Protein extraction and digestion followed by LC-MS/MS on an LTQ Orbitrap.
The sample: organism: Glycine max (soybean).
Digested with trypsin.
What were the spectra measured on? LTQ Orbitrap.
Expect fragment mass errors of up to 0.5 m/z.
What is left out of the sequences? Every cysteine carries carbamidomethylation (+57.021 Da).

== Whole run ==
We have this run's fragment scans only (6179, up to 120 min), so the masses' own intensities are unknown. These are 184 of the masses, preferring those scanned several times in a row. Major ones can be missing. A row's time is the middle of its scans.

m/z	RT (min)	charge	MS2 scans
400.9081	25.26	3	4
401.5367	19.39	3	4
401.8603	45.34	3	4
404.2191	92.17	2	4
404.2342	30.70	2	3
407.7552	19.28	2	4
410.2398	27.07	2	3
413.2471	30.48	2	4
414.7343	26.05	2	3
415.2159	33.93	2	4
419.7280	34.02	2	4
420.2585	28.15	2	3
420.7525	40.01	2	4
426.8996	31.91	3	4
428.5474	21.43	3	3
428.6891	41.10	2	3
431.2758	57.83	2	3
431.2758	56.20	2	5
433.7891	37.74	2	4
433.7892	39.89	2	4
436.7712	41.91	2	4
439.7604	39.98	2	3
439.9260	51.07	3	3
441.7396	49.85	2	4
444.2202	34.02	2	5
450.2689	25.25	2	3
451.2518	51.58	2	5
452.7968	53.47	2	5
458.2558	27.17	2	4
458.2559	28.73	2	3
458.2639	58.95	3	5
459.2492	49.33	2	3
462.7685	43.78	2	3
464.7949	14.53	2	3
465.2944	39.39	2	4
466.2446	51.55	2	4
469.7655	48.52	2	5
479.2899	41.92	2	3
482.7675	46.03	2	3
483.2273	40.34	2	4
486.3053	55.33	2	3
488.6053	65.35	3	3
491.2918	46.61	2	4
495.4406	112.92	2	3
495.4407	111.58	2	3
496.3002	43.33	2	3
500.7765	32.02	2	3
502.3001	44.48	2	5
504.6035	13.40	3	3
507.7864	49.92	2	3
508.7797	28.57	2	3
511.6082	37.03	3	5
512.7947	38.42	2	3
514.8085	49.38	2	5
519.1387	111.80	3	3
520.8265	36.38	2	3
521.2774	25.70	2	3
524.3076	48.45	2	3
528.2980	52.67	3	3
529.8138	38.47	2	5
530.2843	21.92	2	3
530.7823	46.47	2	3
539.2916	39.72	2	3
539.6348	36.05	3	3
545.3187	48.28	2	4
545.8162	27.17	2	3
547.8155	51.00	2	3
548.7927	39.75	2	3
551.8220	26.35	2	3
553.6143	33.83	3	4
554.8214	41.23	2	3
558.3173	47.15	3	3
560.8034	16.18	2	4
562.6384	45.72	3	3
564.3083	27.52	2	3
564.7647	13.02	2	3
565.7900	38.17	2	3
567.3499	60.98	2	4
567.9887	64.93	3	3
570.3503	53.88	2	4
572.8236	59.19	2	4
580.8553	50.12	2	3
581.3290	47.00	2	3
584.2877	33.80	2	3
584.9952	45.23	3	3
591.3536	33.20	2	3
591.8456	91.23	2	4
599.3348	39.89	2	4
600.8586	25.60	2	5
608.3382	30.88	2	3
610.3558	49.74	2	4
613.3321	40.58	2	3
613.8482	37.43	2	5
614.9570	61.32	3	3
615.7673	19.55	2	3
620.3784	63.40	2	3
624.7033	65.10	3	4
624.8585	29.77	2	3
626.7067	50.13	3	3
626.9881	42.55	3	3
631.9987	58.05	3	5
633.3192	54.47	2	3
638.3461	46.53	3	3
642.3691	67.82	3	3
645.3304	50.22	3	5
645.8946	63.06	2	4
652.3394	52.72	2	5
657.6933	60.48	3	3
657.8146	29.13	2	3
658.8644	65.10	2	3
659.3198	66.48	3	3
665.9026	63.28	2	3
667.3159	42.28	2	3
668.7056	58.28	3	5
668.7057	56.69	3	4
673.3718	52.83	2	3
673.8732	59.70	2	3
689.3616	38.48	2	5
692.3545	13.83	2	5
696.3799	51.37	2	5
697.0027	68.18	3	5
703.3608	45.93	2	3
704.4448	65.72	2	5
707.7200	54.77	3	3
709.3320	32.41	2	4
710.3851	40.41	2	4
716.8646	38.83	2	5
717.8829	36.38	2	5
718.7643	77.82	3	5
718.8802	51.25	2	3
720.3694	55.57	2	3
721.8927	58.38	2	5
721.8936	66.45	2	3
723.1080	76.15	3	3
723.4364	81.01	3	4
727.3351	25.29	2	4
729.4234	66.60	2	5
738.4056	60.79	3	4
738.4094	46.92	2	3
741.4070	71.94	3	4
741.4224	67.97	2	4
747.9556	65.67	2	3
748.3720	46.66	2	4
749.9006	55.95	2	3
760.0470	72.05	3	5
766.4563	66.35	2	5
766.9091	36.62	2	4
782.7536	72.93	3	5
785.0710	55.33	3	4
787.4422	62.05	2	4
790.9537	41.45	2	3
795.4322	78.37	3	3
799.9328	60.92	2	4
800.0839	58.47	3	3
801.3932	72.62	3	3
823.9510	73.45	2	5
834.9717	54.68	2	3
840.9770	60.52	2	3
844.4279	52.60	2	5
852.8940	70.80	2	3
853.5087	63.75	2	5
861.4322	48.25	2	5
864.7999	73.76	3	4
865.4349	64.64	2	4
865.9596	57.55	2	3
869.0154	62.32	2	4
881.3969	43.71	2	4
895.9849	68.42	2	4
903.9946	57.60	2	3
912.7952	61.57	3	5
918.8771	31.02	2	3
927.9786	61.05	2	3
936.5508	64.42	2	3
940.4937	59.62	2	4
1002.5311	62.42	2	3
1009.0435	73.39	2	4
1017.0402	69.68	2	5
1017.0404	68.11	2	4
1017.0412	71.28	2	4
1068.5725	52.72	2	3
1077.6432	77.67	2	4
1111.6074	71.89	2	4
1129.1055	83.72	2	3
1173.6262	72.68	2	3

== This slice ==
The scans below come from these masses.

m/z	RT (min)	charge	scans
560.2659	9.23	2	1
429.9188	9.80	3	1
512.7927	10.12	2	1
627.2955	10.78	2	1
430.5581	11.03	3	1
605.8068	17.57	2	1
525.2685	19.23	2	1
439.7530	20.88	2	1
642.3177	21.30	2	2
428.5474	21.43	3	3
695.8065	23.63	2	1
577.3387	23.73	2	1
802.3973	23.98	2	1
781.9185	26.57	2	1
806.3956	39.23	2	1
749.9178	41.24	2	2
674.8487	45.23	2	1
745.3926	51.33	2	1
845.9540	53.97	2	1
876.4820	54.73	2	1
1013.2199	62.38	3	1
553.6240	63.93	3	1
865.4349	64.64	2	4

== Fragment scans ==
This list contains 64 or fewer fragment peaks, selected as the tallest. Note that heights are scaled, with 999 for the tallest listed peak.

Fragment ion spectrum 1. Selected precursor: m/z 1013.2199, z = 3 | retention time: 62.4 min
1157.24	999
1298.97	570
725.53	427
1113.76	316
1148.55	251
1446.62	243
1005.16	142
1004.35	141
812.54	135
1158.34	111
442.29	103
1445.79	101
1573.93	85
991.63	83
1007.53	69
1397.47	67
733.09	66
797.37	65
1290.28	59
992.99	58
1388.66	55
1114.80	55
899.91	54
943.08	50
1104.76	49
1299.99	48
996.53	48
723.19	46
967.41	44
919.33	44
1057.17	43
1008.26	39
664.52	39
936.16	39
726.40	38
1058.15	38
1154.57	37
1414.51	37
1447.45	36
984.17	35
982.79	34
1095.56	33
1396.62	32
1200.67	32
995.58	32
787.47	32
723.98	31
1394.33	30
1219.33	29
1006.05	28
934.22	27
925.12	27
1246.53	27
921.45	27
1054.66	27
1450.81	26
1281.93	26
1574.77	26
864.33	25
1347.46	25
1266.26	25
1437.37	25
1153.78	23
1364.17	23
Fragment annotation: 725.53 y7 | 812.54 y8 +S | 1054.66 y10 +EI | 1153.78 y11 +V | 733.09 y14++ +PTI | 1445.79 b15 | 1573.93 b16 +Q | 787.47 b16++ | 943.08 b19++ +PTI | 1057.17 b21++ +VE | 1113.76 b22++ +I | 1157.24 b23++ +S | 1446.62 b29++ | 442.29 b5 or y4 | 1298.97 y25++ or b26++ | 726.40 y7 M+1 | 1574.77 b16 M+1
Candidate sequences:
* ILTGGSVLESAGNFVQPTIVEISPDAPVVK [high]

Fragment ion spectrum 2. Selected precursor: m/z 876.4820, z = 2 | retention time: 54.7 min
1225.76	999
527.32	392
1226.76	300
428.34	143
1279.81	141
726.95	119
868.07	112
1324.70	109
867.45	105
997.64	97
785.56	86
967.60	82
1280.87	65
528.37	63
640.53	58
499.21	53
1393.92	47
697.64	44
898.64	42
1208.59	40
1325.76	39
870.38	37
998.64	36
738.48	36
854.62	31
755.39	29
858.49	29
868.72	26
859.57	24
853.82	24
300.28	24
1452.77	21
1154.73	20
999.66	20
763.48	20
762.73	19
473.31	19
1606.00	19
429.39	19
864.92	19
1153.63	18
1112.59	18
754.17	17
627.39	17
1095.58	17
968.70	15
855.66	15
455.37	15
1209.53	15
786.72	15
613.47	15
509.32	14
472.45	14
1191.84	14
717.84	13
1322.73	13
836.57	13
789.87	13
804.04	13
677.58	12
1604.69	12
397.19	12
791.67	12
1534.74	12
Fragment annotation: 785.56 y7 | 898.64 y8 +L | 1225.76 y11 +PET | 1324.70 y12 +V | 1452.77 y13 +Q | 726.95 y13++ | 300.28 b2 +LW | 428.34 b3 +Q | 527.32 b4 +V | 854.62 b7 +PET | 967.60 b8 +L | 1322.73 b11 +PEE | 1393.92 a12 | 867.45 p-H2O++ | 429.39 b3 M+1 | 528.37 b4 M+1 | 786.72 y7 M+1 | 855.66 b7 M+1 | 968.70 b8 M+1 | 1226.76 y11 M+1 | 1325.76 y12 M+1
Candidate sequences:
* LWQVPETLPEEVLAK [very high]

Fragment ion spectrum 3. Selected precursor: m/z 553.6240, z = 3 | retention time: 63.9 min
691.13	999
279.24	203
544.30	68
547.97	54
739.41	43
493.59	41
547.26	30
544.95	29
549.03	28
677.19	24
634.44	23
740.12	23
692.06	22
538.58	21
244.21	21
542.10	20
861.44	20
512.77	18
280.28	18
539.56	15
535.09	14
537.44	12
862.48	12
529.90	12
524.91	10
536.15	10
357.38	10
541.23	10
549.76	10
Fragment annotation: 279.24 y2 +PY | 691.13 b11++
Candidate sequences:
* LFILDHHDYLIPY [moderate]

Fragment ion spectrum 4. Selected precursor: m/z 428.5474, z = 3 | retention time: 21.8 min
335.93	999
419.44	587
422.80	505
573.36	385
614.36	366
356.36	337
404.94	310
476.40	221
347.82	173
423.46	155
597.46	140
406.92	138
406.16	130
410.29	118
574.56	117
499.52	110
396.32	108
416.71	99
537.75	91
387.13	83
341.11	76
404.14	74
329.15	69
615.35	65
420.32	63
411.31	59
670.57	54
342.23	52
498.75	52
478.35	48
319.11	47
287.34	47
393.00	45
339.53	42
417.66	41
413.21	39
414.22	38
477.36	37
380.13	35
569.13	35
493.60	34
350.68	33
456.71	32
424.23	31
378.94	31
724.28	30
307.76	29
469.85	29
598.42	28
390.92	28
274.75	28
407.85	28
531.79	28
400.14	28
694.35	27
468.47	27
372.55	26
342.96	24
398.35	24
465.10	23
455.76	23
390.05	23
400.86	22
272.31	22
Fragment annotation: 272.31 y2 +PR | 329.15 y3 +G | 476.40 y4 +F | 573.36 y5 +P | 335.93 y6++ +P | 614.36 b5 | 356.36 b6++ +P | 404.94 b7++ +P | 422.80 p-H2O+++ | 477.36 y4 M+1 | 615.35 b5 M+1
Candidate sequences:
* FSHQNPPFGPR [very high]

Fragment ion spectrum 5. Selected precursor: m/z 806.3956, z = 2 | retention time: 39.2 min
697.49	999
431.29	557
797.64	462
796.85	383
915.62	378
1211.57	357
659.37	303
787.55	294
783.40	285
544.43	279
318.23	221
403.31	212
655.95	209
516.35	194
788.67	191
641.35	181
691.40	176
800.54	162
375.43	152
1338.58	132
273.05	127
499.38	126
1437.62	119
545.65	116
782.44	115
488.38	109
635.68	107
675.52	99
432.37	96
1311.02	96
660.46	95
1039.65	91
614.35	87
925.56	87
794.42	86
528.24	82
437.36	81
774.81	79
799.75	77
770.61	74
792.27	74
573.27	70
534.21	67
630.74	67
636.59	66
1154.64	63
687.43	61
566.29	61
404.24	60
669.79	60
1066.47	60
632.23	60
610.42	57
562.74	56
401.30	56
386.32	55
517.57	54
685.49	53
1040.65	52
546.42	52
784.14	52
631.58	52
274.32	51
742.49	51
Fragment annotation: 437.36 y3 +YVR | 697.49 y5 +PY | 925.56 y7 +ID | 1039.65 y8 +N | 1154.64 y9 +D | 1211.57 y10 +G | 655.95 y11++ +V | 691.40 y12++ +A | 401.30 b4 | 573.27 b6 +GD | 687.43 b7 +N | 800.54 b8 +I | 915.62 b9 +D | 1338.58 b12 +PYY | 1437.62 b13 +V | 794.42 y6-H2O | 782.44 b8-H2O | 783.40 b8-NH3 | 797.64 p-H2O++ | 1040.65 y8 M+1
Candidate sequences:
* VMAVGDNIDPYYVR [very high]

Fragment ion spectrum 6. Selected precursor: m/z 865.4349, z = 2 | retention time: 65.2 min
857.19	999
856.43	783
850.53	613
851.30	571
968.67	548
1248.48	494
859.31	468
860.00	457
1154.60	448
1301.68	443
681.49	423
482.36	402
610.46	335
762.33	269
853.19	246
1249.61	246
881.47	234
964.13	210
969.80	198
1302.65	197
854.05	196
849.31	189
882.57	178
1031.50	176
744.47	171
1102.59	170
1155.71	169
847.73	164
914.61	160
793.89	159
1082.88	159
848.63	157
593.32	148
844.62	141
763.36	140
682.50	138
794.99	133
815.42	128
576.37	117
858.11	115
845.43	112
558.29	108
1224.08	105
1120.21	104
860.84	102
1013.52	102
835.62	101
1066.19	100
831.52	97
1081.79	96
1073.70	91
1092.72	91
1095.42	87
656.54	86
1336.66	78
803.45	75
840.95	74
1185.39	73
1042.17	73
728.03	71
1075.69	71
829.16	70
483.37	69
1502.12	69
Fragment annotation: 482.36 y4 | 610.46 y5 +Q | 681.49 y6 +A | 881.47 y8 +SL | 968.67 y9 +S | 1154.60 y10 +W | 1301.68 y11 +F | 576.37 b5 | 762.33 b6 +W | 849.31 b7 +S | 1248.48 b11 | 593.32 y5-NH3 | 558.29 b5-H2O | 744.47 b6-H2O | 831.52 b7-H2O | 1031.50 b9-H2O | 1102.59 b10-H2O | 856.43 p-H2O++ | 483.37 y4 M+1 | 682.50 y6 M+1 | 763.36 b6 M+1 | 969.80 y9 M+1 | 1155.71 y10 M+1 | 1249.61 b11 M+1 | 1302.65 y11 M+1
Candidate sequences:
* PMTVFWSSLAQSFTK [very high]

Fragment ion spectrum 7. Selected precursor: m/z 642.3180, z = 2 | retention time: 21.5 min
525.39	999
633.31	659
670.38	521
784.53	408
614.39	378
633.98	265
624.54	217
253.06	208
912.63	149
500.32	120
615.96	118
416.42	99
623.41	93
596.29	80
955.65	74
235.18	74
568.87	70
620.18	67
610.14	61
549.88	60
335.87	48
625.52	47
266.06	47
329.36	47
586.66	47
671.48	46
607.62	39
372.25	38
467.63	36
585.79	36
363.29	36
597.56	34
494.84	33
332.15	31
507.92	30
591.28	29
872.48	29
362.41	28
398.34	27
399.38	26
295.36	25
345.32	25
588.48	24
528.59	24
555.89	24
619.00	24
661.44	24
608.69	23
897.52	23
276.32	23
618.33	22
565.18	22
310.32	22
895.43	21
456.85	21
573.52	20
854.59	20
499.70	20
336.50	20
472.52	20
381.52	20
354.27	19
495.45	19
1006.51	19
The same neutral mass as scan 4, in a different charge state and at about the same time. Recurring here: that scan's b5, y3 and y5.
Fragment annotation: 329.36 y3 +GPR | 573.52 y5 +PF | 670.38 y6 +P | 784.53 y7 +N | 912.63 y8 +Q | 456.85 y8++ | 525.39 y9++ +H | 568.87 y10++ +S | 235.18 b2 +FS | 372.25 b3 +H | 500.32 b4 +Q | 614.39 b5 +N | 955.65 b8 +PPF | 354.27 b3-H2O | 596.29 b5-H2O | 633.31 p-H2O++ | 671.48 y6 M+1
Candidate sequences:
* FSHQNPPFGPR [very high]

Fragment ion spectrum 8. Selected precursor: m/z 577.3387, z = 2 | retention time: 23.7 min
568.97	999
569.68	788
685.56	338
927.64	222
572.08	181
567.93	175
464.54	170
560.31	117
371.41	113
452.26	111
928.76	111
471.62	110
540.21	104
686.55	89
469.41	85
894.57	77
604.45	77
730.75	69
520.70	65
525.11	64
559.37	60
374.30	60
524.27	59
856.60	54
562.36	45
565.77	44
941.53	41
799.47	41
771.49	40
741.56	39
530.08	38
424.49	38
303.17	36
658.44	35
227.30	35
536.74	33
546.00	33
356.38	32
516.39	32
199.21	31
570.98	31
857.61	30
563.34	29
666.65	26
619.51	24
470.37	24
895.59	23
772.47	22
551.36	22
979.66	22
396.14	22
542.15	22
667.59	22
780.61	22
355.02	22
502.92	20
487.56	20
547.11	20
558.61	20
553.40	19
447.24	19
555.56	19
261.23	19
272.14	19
Fragment annotation: 303.17 y2 +QR | 374.30 y3 +A | 685.56 y6 +PTL | 799.47 y7 +N | 856.60 y8 +G | 927.64 y9 +A | 464.54 y9++ | 227.30 b2 +LI | 780.61 b8 | 979.66 b10 +AQ | 356.38 y3-H2O | 199.21 a2 | 469.41 b5 or y4-H2O | 686.55 y6 M+1 | 857.61 y8 M+1 | 928.76 y9 M+1
Candidate sequences:
* LIAGNPTLAQR [very high]

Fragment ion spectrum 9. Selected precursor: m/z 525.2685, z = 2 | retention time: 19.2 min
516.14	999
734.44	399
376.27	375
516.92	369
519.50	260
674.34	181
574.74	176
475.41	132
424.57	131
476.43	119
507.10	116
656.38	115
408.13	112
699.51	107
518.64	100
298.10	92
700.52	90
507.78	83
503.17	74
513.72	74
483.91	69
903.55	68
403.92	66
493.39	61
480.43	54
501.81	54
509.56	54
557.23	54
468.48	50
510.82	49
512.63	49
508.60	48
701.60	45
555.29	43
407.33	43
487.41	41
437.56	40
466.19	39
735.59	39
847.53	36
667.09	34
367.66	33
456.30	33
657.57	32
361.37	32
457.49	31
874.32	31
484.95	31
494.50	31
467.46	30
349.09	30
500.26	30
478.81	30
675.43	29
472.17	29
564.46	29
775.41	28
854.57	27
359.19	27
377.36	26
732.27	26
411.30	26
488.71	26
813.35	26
Fragment annotation: 376.27 y3 +TQK | 475.41 y4 +V | 734.44 y6 +CV | 847.53 y7 +I | 424.57 y7++ | 674.34 b6 | 775.41 b7 +T | 903.55 b8 +Q | 298.10 b3-H2O | 656.38 b6-H2O | 516.14 p-H2O++ | 377.36 y3 M+1 | 657.57 b6-H2O M+1 | 675.43 b6 M+1 | 735.59 y6 M+1
Candidate sequences:
* DSICVVTQK [very high]

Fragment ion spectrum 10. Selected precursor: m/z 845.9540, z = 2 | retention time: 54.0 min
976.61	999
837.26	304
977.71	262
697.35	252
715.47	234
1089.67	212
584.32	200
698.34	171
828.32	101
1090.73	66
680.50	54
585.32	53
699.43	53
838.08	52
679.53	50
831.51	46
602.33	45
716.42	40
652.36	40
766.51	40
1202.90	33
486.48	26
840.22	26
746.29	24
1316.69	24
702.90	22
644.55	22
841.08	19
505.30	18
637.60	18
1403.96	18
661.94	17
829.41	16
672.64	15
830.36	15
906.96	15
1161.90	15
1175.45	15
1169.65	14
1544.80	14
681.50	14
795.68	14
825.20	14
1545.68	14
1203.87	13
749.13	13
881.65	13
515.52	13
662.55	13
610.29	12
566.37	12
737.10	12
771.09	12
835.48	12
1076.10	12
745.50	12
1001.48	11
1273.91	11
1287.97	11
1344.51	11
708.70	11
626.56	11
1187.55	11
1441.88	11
Fragment annotation: 652.36 y6 | 766.51 y7 +N | 976.61 y9 +PL | 1089.67 y10 +L | 1202.90 y11 +L | 602.33 b6 | 715.47 b7 +L | 584.32 b6-H2O | 697.35 b7-H2O | 837.26 p-H2O++ | 716.42 b7 M+1 | 977.71 y9 M+1 | 1090.73 y10 M+1 | 1203.87 y11 M+1
Candidate sequences:
* EASSNLLPLNFTGLSK [very high]

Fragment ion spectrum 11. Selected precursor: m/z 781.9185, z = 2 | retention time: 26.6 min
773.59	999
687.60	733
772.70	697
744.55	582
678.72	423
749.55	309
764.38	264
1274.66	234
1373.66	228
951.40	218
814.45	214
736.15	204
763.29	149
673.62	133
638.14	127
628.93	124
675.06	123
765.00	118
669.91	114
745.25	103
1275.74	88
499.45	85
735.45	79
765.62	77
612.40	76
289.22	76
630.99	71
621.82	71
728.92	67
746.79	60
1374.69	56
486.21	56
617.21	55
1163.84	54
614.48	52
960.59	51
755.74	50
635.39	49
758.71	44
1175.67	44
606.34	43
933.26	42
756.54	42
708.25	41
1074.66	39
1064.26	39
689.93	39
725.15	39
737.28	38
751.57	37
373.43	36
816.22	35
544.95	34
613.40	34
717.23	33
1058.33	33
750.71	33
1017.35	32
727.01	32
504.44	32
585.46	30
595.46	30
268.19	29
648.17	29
Fragment annotation: 289.22 y3 +VNG | 717.23 y8 | 814.45 y9 +P | 951.40 y10 +H | 1163.84 y12 +VL | 675.06 y14++ +GQ | 499.45 b5 | 612.40 b6 +L | 749.55 b7 +H | 960.59 b9 +PN | 1074.66 b11 +GG | 1175.67 b12 +T | 1274.66 b13 +V | 1373.66 b14 +V | 687.60 b14++ | 744.55 b15++ +N | 585.46 y7-H2O | 595.46 b6-NH3 | 628.93 b13-H2O++ | 772.70 p-H2O++ | 613.40 b6 M+1 | 750.71 b7 M+1 | 1275.74 b13 M+1 | 1374.69 b14 M+1
Candidate sequences:
* ITGQVLHPNGGTVVNG [very high]

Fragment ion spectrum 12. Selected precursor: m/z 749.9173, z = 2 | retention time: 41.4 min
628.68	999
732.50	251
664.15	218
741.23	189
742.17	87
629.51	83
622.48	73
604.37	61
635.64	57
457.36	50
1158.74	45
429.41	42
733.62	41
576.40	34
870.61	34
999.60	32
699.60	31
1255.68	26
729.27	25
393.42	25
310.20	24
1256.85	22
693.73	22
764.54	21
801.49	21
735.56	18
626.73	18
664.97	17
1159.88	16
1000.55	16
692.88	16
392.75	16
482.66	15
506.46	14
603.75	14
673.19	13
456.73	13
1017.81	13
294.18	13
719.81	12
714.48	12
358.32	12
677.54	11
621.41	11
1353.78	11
Fragment annotation: 764.54 y7 | 1158.74 y11 | 1255.68 y12 +P | 628.68 y12++ | 664.15 y13++ +A | 622.48 b7 | 604.37 b7-H2O | 741.23 p-H2O++ | 1159.88 y11 M+1 | 1256.85 y12 M+1
Candidate sequences:
* ATAPPPSLSAAFLQK [very high]

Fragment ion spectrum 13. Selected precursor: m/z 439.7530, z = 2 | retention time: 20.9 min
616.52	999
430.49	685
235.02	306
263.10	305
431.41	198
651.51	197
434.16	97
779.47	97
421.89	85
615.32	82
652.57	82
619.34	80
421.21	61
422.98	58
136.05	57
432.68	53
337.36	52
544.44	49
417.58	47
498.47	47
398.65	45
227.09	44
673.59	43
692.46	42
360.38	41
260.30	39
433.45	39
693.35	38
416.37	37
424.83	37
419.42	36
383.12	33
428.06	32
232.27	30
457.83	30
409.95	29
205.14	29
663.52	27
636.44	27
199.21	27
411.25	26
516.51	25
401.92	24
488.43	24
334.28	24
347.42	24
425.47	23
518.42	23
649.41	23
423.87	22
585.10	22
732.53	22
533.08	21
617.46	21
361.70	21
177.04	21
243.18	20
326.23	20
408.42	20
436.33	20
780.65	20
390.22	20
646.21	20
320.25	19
Fragment annotation: 260.30 y2 +LK | 616.52 y6 | 779.47 y7 +Y | 263.10 b2 +VY | 360.38 b3 +P | 518.42 b5 +AS | 619.34 b6 +T | 732.53 b7 +L | 235.02 a2 | 430.49 p-H2O++ | 136.05 imm(Y) | 617.46 y6 M+1 | 780.65 y7 M+1
Candidate sequences:
* VYPASTLK [moderate]
* VYAIDGLK [very low]

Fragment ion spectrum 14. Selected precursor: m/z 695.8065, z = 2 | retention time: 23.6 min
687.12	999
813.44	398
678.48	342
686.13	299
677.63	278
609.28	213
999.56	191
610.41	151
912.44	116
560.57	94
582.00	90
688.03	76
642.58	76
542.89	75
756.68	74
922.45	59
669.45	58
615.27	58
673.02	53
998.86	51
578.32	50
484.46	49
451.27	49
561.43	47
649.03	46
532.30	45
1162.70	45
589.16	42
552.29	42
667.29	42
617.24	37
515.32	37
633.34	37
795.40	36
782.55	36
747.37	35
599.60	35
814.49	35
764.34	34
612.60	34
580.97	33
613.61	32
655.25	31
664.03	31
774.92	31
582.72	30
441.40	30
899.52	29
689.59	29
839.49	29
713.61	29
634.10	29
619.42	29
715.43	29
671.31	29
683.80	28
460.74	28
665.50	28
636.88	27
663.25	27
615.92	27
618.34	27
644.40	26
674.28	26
Fragment annotation: 552.29 y5 | 609.28 y6 +G | 813.44 y8 +GF | 912.44 y9 +V | 999.56 y10 +S | 582.00 y11++ +Y | 578.32 b6 | 782.55 b8 +GF | 839.49 b9 +G | 795.40 y8-H2O | 617.24 b7-H2O | 764.34 b8-H2O | 922.45 b10-H2O | 687.12 p-H2O++ | 814.49 y8 M+1
Candidate sequences:
* GNGYSVGFGTCSGK [very high]

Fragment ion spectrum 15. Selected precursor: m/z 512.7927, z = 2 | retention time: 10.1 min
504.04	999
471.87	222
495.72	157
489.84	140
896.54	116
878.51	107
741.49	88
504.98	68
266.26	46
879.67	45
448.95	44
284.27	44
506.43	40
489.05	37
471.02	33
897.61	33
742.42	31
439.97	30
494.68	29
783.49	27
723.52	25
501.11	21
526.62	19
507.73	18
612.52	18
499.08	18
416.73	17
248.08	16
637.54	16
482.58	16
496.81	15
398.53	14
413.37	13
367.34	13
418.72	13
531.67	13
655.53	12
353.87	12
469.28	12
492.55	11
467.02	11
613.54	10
Fragment annotation: 284.27 y2 +HK | 783.49 y6 | 896.54 y7 +L | 448.95 y7++ | 741.49 b6 | 878.51 b7 +H | 266.26 y2-H2O | 723.52 b6-H2O | 504.04 p-H2O++ | 742.42 b6 M+1 | 879.67 b7 M+1 | 897.61 y7 M+1
Candidate sequences:
* KLQEIEHK [very high]

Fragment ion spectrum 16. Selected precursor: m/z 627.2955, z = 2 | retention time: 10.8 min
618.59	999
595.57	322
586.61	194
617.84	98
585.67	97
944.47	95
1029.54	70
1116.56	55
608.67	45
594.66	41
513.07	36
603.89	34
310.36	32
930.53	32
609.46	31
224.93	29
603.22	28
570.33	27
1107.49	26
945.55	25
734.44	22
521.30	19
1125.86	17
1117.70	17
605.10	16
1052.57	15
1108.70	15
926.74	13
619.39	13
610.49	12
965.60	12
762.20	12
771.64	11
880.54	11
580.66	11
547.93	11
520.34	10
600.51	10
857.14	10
Fragment annotation: 310.36 y2 +YK | 930.53 y8 | 1029.54 y9 +V | 1116.56 y10 +S | 944.47 b9 | 1107.49 b10 +Y | 618.59 p-H2O++ | 945.55 b9 M+1 | 1117.70 y10 M+1
Candidate sequences:
* HSVEM[Oxidation]SSAVYK [very high]

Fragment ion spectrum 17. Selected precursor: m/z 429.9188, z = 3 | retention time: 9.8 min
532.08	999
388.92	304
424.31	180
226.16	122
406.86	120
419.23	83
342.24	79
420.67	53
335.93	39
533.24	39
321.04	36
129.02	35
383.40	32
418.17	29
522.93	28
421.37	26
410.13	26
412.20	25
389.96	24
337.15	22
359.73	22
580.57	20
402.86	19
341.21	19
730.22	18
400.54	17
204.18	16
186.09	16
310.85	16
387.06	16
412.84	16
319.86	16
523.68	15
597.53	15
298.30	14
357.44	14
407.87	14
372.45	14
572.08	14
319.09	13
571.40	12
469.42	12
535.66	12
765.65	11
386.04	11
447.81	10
Fragment annotation: 383.40 y7++ | 419.23 y8++ +A | 532.08 y10++ +PE | 226.16 b2 +PK | 129.02 y1-H2O
Candidate sequences:
* PKPEAPAQKPPK [very high]

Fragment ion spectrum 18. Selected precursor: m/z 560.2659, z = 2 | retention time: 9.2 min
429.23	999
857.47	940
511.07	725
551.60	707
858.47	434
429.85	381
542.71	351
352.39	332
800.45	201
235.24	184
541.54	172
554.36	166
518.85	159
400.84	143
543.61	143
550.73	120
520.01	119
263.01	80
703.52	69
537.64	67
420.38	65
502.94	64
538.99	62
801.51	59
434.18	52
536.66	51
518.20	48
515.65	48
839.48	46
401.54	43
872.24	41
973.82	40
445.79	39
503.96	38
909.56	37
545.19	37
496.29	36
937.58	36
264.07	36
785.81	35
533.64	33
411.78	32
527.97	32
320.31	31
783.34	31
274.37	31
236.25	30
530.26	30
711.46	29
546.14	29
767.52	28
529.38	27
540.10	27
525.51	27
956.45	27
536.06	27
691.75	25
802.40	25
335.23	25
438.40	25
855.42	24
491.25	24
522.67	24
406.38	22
Fragment annotation: 335.23 y3 +STK | 406.38 y4 +A | 352.39 y6++ +HC | 800.45 y7 +P | 400.84 y7++ | 857.47 y8 +G | 429.23 y8++ | 511.07 y9++ +Y | 263.01 b2 +VY | 320.31 b3 +G | 554.36 b5 +PH | 839.48 y8-H2O | 235.24 a2 | 551.60 p-H2O++ | 801.51 y7 M+1 | 858.47 y8 M+1
Candidate sequences:
* VYGPHCASTK [very high]

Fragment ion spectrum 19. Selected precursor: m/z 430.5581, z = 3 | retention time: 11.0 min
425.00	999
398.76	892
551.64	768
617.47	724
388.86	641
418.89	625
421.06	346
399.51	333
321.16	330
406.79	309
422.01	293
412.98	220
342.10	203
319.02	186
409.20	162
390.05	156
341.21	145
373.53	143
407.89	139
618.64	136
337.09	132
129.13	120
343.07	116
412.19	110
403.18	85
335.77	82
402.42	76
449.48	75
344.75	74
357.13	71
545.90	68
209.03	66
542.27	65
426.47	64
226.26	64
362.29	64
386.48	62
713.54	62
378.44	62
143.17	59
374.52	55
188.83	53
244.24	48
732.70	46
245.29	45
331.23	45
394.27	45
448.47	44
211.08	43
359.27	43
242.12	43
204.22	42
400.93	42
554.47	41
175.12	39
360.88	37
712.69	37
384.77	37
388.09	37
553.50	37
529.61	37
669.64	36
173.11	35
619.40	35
Fragment annotation: no assignments
Candidate sequences: not identified

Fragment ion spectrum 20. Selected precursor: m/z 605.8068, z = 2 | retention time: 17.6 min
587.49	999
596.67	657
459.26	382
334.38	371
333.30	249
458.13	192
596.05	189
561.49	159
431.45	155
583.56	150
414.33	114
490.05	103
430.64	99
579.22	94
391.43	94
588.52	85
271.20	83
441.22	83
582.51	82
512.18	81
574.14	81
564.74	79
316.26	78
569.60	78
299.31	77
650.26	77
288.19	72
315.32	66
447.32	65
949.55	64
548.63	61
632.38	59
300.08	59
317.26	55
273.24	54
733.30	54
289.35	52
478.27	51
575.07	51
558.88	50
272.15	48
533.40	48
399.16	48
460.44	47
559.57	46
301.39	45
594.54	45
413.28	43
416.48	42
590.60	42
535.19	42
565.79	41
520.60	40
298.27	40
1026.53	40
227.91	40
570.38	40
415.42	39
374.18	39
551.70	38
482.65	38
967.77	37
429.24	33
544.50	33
Fragment annotation: 478.27 y4 | 579.22 y5 +T | 650.26 y6 +A | 1026.53 y10 | 490.05 b5 | 561.49 b6 +A | 733.30 b8 +AT | 949.55 b10 +SE | 374.18 y3-NH3 | 533.40 a6 | 391.43 y3 or a4 | 596.67 p-H2O++
Candidate sequences:
* LAAYAAATSESR [very high]

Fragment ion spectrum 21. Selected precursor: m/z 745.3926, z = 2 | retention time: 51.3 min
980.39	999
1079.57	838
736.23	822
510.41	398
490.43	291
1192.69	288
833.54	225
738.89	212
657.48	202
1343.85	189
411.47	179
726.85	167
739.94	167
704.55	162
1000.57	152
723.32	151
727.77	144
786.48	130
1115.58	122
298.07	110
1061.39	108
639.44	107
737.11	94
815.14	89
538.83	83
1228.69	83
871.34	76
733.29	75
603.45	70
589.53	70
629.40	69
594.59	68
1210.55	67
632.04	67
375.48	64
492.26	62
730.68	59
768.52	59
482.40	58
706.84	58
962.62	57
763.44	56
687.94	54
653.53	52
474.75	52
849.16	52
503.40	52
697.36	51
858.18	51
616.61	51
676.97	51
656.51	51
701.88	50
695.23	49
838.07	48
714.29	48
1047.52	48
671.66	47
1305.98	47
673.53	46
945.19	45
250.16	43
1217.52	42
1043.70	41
Fragment annotation: 375.48 y3 +LDK | 490.43 y4 +D | 589.53 y5 +V | 704.55 y6 +D | 833.54 y7 +E | 980.39 y8 +F | 1079.57 y9 +V | 1192.69 y10 +I | 653.53 y11++ +I | 298.07 b3 +SPI | 411.47 b4 +I | 510.41 b5 +V | 657.48 b6 +F | 786.48 b7 +E | 1000.57 b9 +DV | 1115.58 b10 +D | 1228.69 b11 +L | 1343.85 b12 +D | 962.62 y8-H2O | 492.26 b5-H2O | 639.44 b6-H2O | 768.52 b7-H2O | 482.40 a5 | 629.40 a6 | 736.23 p-H2O++
Candidate sequences:
* SPIIVFEDVDLDK [very high]

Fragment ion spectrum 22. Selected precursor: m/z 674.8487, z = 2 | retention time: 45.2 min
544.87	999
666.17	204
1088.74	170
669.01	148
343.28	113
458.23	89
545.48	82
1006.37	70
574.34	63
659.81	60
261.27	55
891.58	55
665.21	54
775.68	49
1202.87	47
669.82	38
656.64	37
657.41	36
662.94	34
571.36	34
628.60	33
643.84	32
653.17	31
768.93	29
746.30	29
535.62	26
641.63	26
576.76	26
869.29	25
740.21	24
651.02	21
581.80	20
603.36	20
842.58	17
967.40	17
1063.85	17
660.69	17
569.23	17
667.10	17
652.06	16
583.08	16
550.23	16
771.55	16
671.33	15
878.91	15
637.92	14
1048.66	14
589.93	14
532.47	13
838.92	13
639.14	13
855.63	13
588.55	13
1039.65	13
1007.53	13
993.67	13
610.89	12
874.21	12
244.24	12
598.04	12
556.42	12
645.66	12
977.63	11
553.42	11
Fragment annotation: 343.28 y3 +PAR | 458.23 y4 +D | 571.36 y5 +L | 628.60 y6 +G | 775.68 y7 +F | 1088.74 y10 +PSE | 544.87 y10++ | 261.27 b2 +FL | 574.34 b5 +PSE | 891.58 b8 +FGL | 1006.37 b9 +D | 666.17 p-H2O++ | 1007.53 b9 M+1
Candidate sequences:
* FLPSEFGLDPAR [very high]

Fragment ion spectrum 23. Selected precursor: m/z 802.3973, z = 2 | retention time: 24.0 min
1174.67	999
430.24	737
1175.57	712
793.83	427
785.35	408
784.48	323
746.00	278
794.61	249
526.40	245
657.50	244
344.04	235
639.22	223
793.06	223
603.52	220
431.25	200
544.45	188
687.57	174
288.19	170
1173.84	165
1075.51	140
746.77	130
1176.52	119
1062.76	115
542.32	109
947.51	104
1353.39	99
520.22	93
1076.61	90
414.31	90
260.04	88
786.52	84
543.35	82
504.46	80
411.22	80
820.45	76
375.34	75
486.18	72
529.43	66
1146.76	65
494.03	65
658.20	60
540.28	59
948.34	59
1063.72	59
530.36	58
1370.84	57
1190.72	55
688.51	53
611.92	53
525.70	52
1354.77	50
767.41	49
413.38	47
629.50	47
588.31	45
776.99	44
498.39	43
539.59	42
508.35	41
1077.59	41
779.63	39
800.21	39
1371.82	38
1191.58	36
Fragment annotation: 430.24 y4 | 529.43 y5 +V | 657.50 y7 +GA | 820.45 y8 +Y | 1062.76 y10 +NQ | 1190.72 y11 +Q | 746.00 y13++ +HY | 414.31 b3 +[Acetyl]-AHY | 542.32 b4 +Q | 784.48 b6 +NQ | 947.51 b7 +Y | 1075.51 b9 +GA | 1174.67 b10 +V | 1370.84 b12 +PV | 413.38 y4-NH3 | 639.22 b5-NH3 | 767.41 b6-NH3 | 793.83 p-H2O++ | 431.25 y4 M+1 | 948.34 b7 M+1 | 1063.72 y10 M+1 | 1076.61 b9 M+1 | 1175.57 b10 M+1 | 1191.58 y11 M+1 | 1371.82 b12 M+1
Candidate sequences:
* [Acetyl]-AHYQNQYGAVPVSK [very high]

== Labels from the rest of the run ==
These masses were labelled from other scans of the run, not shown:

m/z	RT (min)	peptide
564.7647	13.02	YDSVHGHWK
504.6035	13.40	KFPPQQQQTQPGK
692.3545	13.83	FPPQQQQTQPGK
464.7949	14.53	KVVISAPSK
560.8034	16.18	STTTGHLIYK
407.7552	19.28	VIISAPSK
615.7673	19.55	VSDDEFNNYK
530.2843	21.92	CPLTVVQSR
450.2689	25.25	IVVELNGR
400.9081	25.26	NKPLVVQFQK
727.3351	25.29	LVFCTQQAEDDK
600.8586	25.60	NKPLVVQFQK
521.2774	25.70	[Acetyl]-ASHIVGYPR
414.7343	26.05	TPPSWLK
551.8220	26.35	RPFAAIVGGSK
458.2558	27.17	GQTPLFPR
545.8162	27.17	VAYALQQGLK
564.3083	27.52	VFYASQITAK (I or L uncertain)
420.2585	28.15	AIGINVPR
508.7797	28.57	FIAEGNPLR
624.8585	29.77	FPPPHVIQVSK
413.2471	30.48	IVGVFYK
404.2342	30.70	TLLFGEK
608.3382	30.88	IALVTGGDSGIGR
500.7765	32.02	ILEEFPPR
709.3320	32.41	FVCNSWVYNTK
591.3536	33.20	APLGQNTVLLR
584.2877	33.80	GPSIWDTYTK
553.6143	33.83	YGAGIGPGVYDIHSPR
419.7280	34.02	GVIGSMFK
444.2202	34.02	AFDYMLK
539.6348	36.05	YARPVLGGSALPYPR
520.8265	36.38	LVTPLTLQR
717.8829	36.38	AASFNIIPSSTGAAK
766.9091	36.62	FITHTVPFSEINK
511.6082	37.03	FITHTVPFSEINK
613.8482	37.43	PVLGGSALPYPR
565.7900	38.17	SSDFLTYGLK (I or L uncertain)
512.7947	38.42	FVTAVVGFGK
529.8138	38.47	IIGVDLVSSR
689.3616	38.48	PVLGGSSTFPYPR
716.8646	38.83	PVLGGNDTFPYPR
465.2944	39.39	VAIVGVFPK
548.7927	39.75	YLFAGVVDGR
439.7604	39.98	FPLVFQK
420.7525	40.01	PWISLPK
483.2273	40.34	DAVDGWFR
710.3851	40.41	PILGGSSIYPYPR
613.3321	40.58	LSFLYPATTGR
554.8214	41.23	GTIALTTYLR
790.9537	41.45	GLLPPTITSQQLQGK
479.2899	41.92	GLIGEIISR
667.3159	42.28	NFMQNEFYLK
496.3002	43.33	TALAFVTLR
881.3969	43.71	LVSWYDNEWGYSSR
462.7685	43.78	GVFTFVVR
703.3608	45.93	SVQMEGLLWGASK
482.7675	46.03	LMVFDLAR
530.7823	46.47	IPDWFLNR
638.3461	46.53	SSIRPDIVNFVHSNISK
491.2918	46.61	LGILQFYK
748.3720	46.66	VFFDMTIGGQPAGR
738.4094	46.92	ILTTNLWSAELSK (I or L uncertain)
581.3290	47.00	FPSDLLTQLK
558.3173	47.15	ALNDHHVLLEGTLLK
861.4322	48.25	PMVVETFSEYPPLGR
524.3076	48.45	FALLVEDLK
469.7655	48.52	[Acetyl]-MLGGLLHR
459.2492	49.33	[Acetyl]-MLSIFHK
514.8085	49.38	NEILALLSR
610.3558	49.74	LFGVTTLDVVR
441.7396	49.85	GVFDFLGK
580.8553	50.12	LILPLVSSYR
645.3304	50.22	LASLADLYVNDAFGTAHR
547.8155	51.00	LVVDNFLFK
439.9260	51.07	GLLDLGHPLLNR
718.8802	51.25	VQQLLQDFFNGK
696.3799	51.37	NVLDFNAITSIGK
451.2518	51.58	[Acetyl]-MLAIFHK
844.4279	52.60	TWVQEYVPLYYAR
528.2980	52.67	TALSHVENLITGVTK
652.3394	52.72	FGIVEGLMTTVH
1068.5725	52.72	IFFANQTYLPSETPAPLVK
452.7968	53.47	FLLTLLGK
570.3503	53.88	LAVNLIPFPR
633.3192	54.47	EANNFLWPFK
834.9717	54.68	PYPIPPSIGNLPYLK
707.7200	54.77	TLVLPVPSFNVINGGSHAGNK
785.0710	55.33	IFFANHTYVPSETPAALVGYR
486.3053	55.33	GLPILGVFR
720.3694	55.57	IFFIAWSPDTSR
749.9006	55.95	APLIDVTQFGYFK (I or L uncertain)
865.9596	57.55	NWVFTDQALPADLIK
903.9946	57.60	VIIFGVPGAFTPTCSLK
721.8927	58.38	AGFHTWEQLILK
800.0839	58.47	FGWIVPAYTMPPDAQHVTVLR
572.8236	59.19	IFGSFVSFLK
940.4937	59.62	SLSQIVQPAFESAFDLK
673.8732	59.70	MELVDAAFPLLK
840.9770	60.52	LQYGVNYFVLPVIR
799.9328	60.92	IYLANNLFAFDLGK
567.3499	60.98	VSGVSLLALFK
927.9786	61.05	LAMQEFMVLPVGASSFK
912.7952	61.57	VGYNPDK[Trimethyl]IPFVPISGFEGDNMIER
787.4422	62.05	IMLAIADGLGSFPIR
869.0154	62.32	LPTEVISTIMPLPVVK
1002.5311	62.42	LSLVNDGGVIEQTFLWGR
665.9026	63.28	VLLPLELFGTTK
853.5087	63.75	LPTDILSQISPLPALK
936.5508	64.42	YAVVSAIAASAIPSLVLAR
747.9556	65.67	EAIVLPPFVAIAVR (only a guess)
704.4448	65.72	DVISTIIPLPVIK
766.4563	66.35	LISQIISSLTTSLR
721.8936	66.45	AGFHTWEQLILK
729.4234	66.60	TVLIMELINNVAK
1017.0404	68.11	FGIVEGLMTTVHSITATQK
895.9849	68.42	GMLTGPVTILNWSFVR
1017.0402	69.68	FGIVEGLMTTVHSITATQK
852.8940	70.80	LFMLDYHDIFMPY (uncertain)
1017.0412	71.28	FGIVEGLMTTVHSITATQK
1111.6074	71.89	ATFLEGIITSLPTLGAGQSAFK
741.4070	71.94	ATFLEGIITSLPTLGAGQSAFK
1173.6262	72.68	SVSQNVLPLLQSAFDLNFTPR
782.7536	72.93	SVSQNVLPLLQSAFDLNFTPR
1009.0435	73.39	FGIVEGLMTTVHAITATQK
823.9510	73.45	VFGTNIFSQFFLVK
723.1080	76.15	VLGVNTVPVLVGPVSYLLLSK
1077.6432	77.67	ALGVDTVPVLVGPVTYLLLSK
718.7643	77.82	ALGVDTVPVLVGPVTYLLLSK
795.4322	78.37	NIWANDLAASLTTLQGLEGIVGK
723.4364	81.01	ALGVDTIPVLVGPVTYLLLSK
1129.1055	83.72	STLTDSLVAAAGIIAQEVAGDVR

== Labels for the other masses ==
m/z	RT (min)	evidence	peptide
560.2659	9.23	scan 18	VYGPHCASTK
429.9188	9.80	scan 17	PKPEAPAQKPPK
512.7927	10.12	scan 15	KLQEIEHK
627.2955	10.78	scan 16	HSVEM[Oxidation]SSAVYK
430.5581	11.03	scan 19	unlabelled
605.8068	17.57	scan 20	LAAYAAATSESR
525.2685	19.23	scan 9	DSICVVTQK
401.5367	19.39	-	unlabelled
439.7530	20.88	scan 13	VYPASTLK (uncertain)
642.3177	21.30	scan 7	FSHQNPPFGPR
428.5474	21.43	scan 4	FSHQNPPFGPR
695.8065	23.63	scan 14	GNGYSVGFGTCSGK
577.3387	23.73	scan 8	LIAGNPTLAQR
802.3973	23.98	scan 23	[Acetyl]-AHYQNQYGAVPVSK
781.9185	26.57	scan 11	ITGQVLHPNGGTVVNG
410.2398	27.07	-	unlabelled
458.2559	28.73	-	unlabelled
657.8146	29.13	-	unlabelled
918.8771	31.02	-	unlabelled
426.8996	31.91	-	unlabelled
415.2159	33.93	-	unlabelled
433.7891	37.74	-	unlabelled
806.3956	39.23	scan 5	VMAVGDNIDPYYVR
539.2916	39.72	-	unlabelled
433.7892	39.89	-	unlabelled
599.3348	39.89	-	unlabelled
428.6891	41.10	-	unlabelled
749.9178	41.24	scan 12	ATAPPPSLSAAFLQK
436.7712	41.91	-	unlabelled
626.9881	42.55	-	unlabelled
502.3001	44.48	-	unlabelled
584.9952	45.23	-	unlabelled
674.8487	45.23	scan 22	FLPSEFGLDPAR
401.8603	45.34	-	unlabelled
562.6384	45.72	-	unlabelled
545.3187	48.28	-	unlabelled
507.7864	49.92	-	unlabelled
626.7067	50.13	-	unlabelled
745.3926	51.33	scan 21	SPIIVFEDVDLDK
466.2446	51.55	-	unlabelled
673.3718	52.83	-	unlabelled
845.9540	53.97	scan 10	EASSNLLPLNFTGLSK
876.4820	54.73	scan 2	LWQVPETLPEEVLAK
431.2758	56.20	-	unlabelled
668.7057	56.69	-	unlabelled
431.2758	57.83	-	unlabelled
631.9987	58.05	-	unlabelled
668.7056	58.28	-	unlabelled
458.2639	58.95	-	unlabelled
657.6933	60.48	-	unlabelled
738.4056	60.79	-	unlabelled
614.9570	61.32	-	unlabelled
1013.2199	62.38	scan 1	ILTGGSVLESAGNFVQPTIVEISPDAPVVK
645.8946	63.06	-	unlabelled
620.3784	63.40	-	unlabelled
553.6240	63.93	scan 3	LFILDHHDYLIPY (uncertain)
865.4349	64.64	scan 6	PMTVFWSSLAQSFTK
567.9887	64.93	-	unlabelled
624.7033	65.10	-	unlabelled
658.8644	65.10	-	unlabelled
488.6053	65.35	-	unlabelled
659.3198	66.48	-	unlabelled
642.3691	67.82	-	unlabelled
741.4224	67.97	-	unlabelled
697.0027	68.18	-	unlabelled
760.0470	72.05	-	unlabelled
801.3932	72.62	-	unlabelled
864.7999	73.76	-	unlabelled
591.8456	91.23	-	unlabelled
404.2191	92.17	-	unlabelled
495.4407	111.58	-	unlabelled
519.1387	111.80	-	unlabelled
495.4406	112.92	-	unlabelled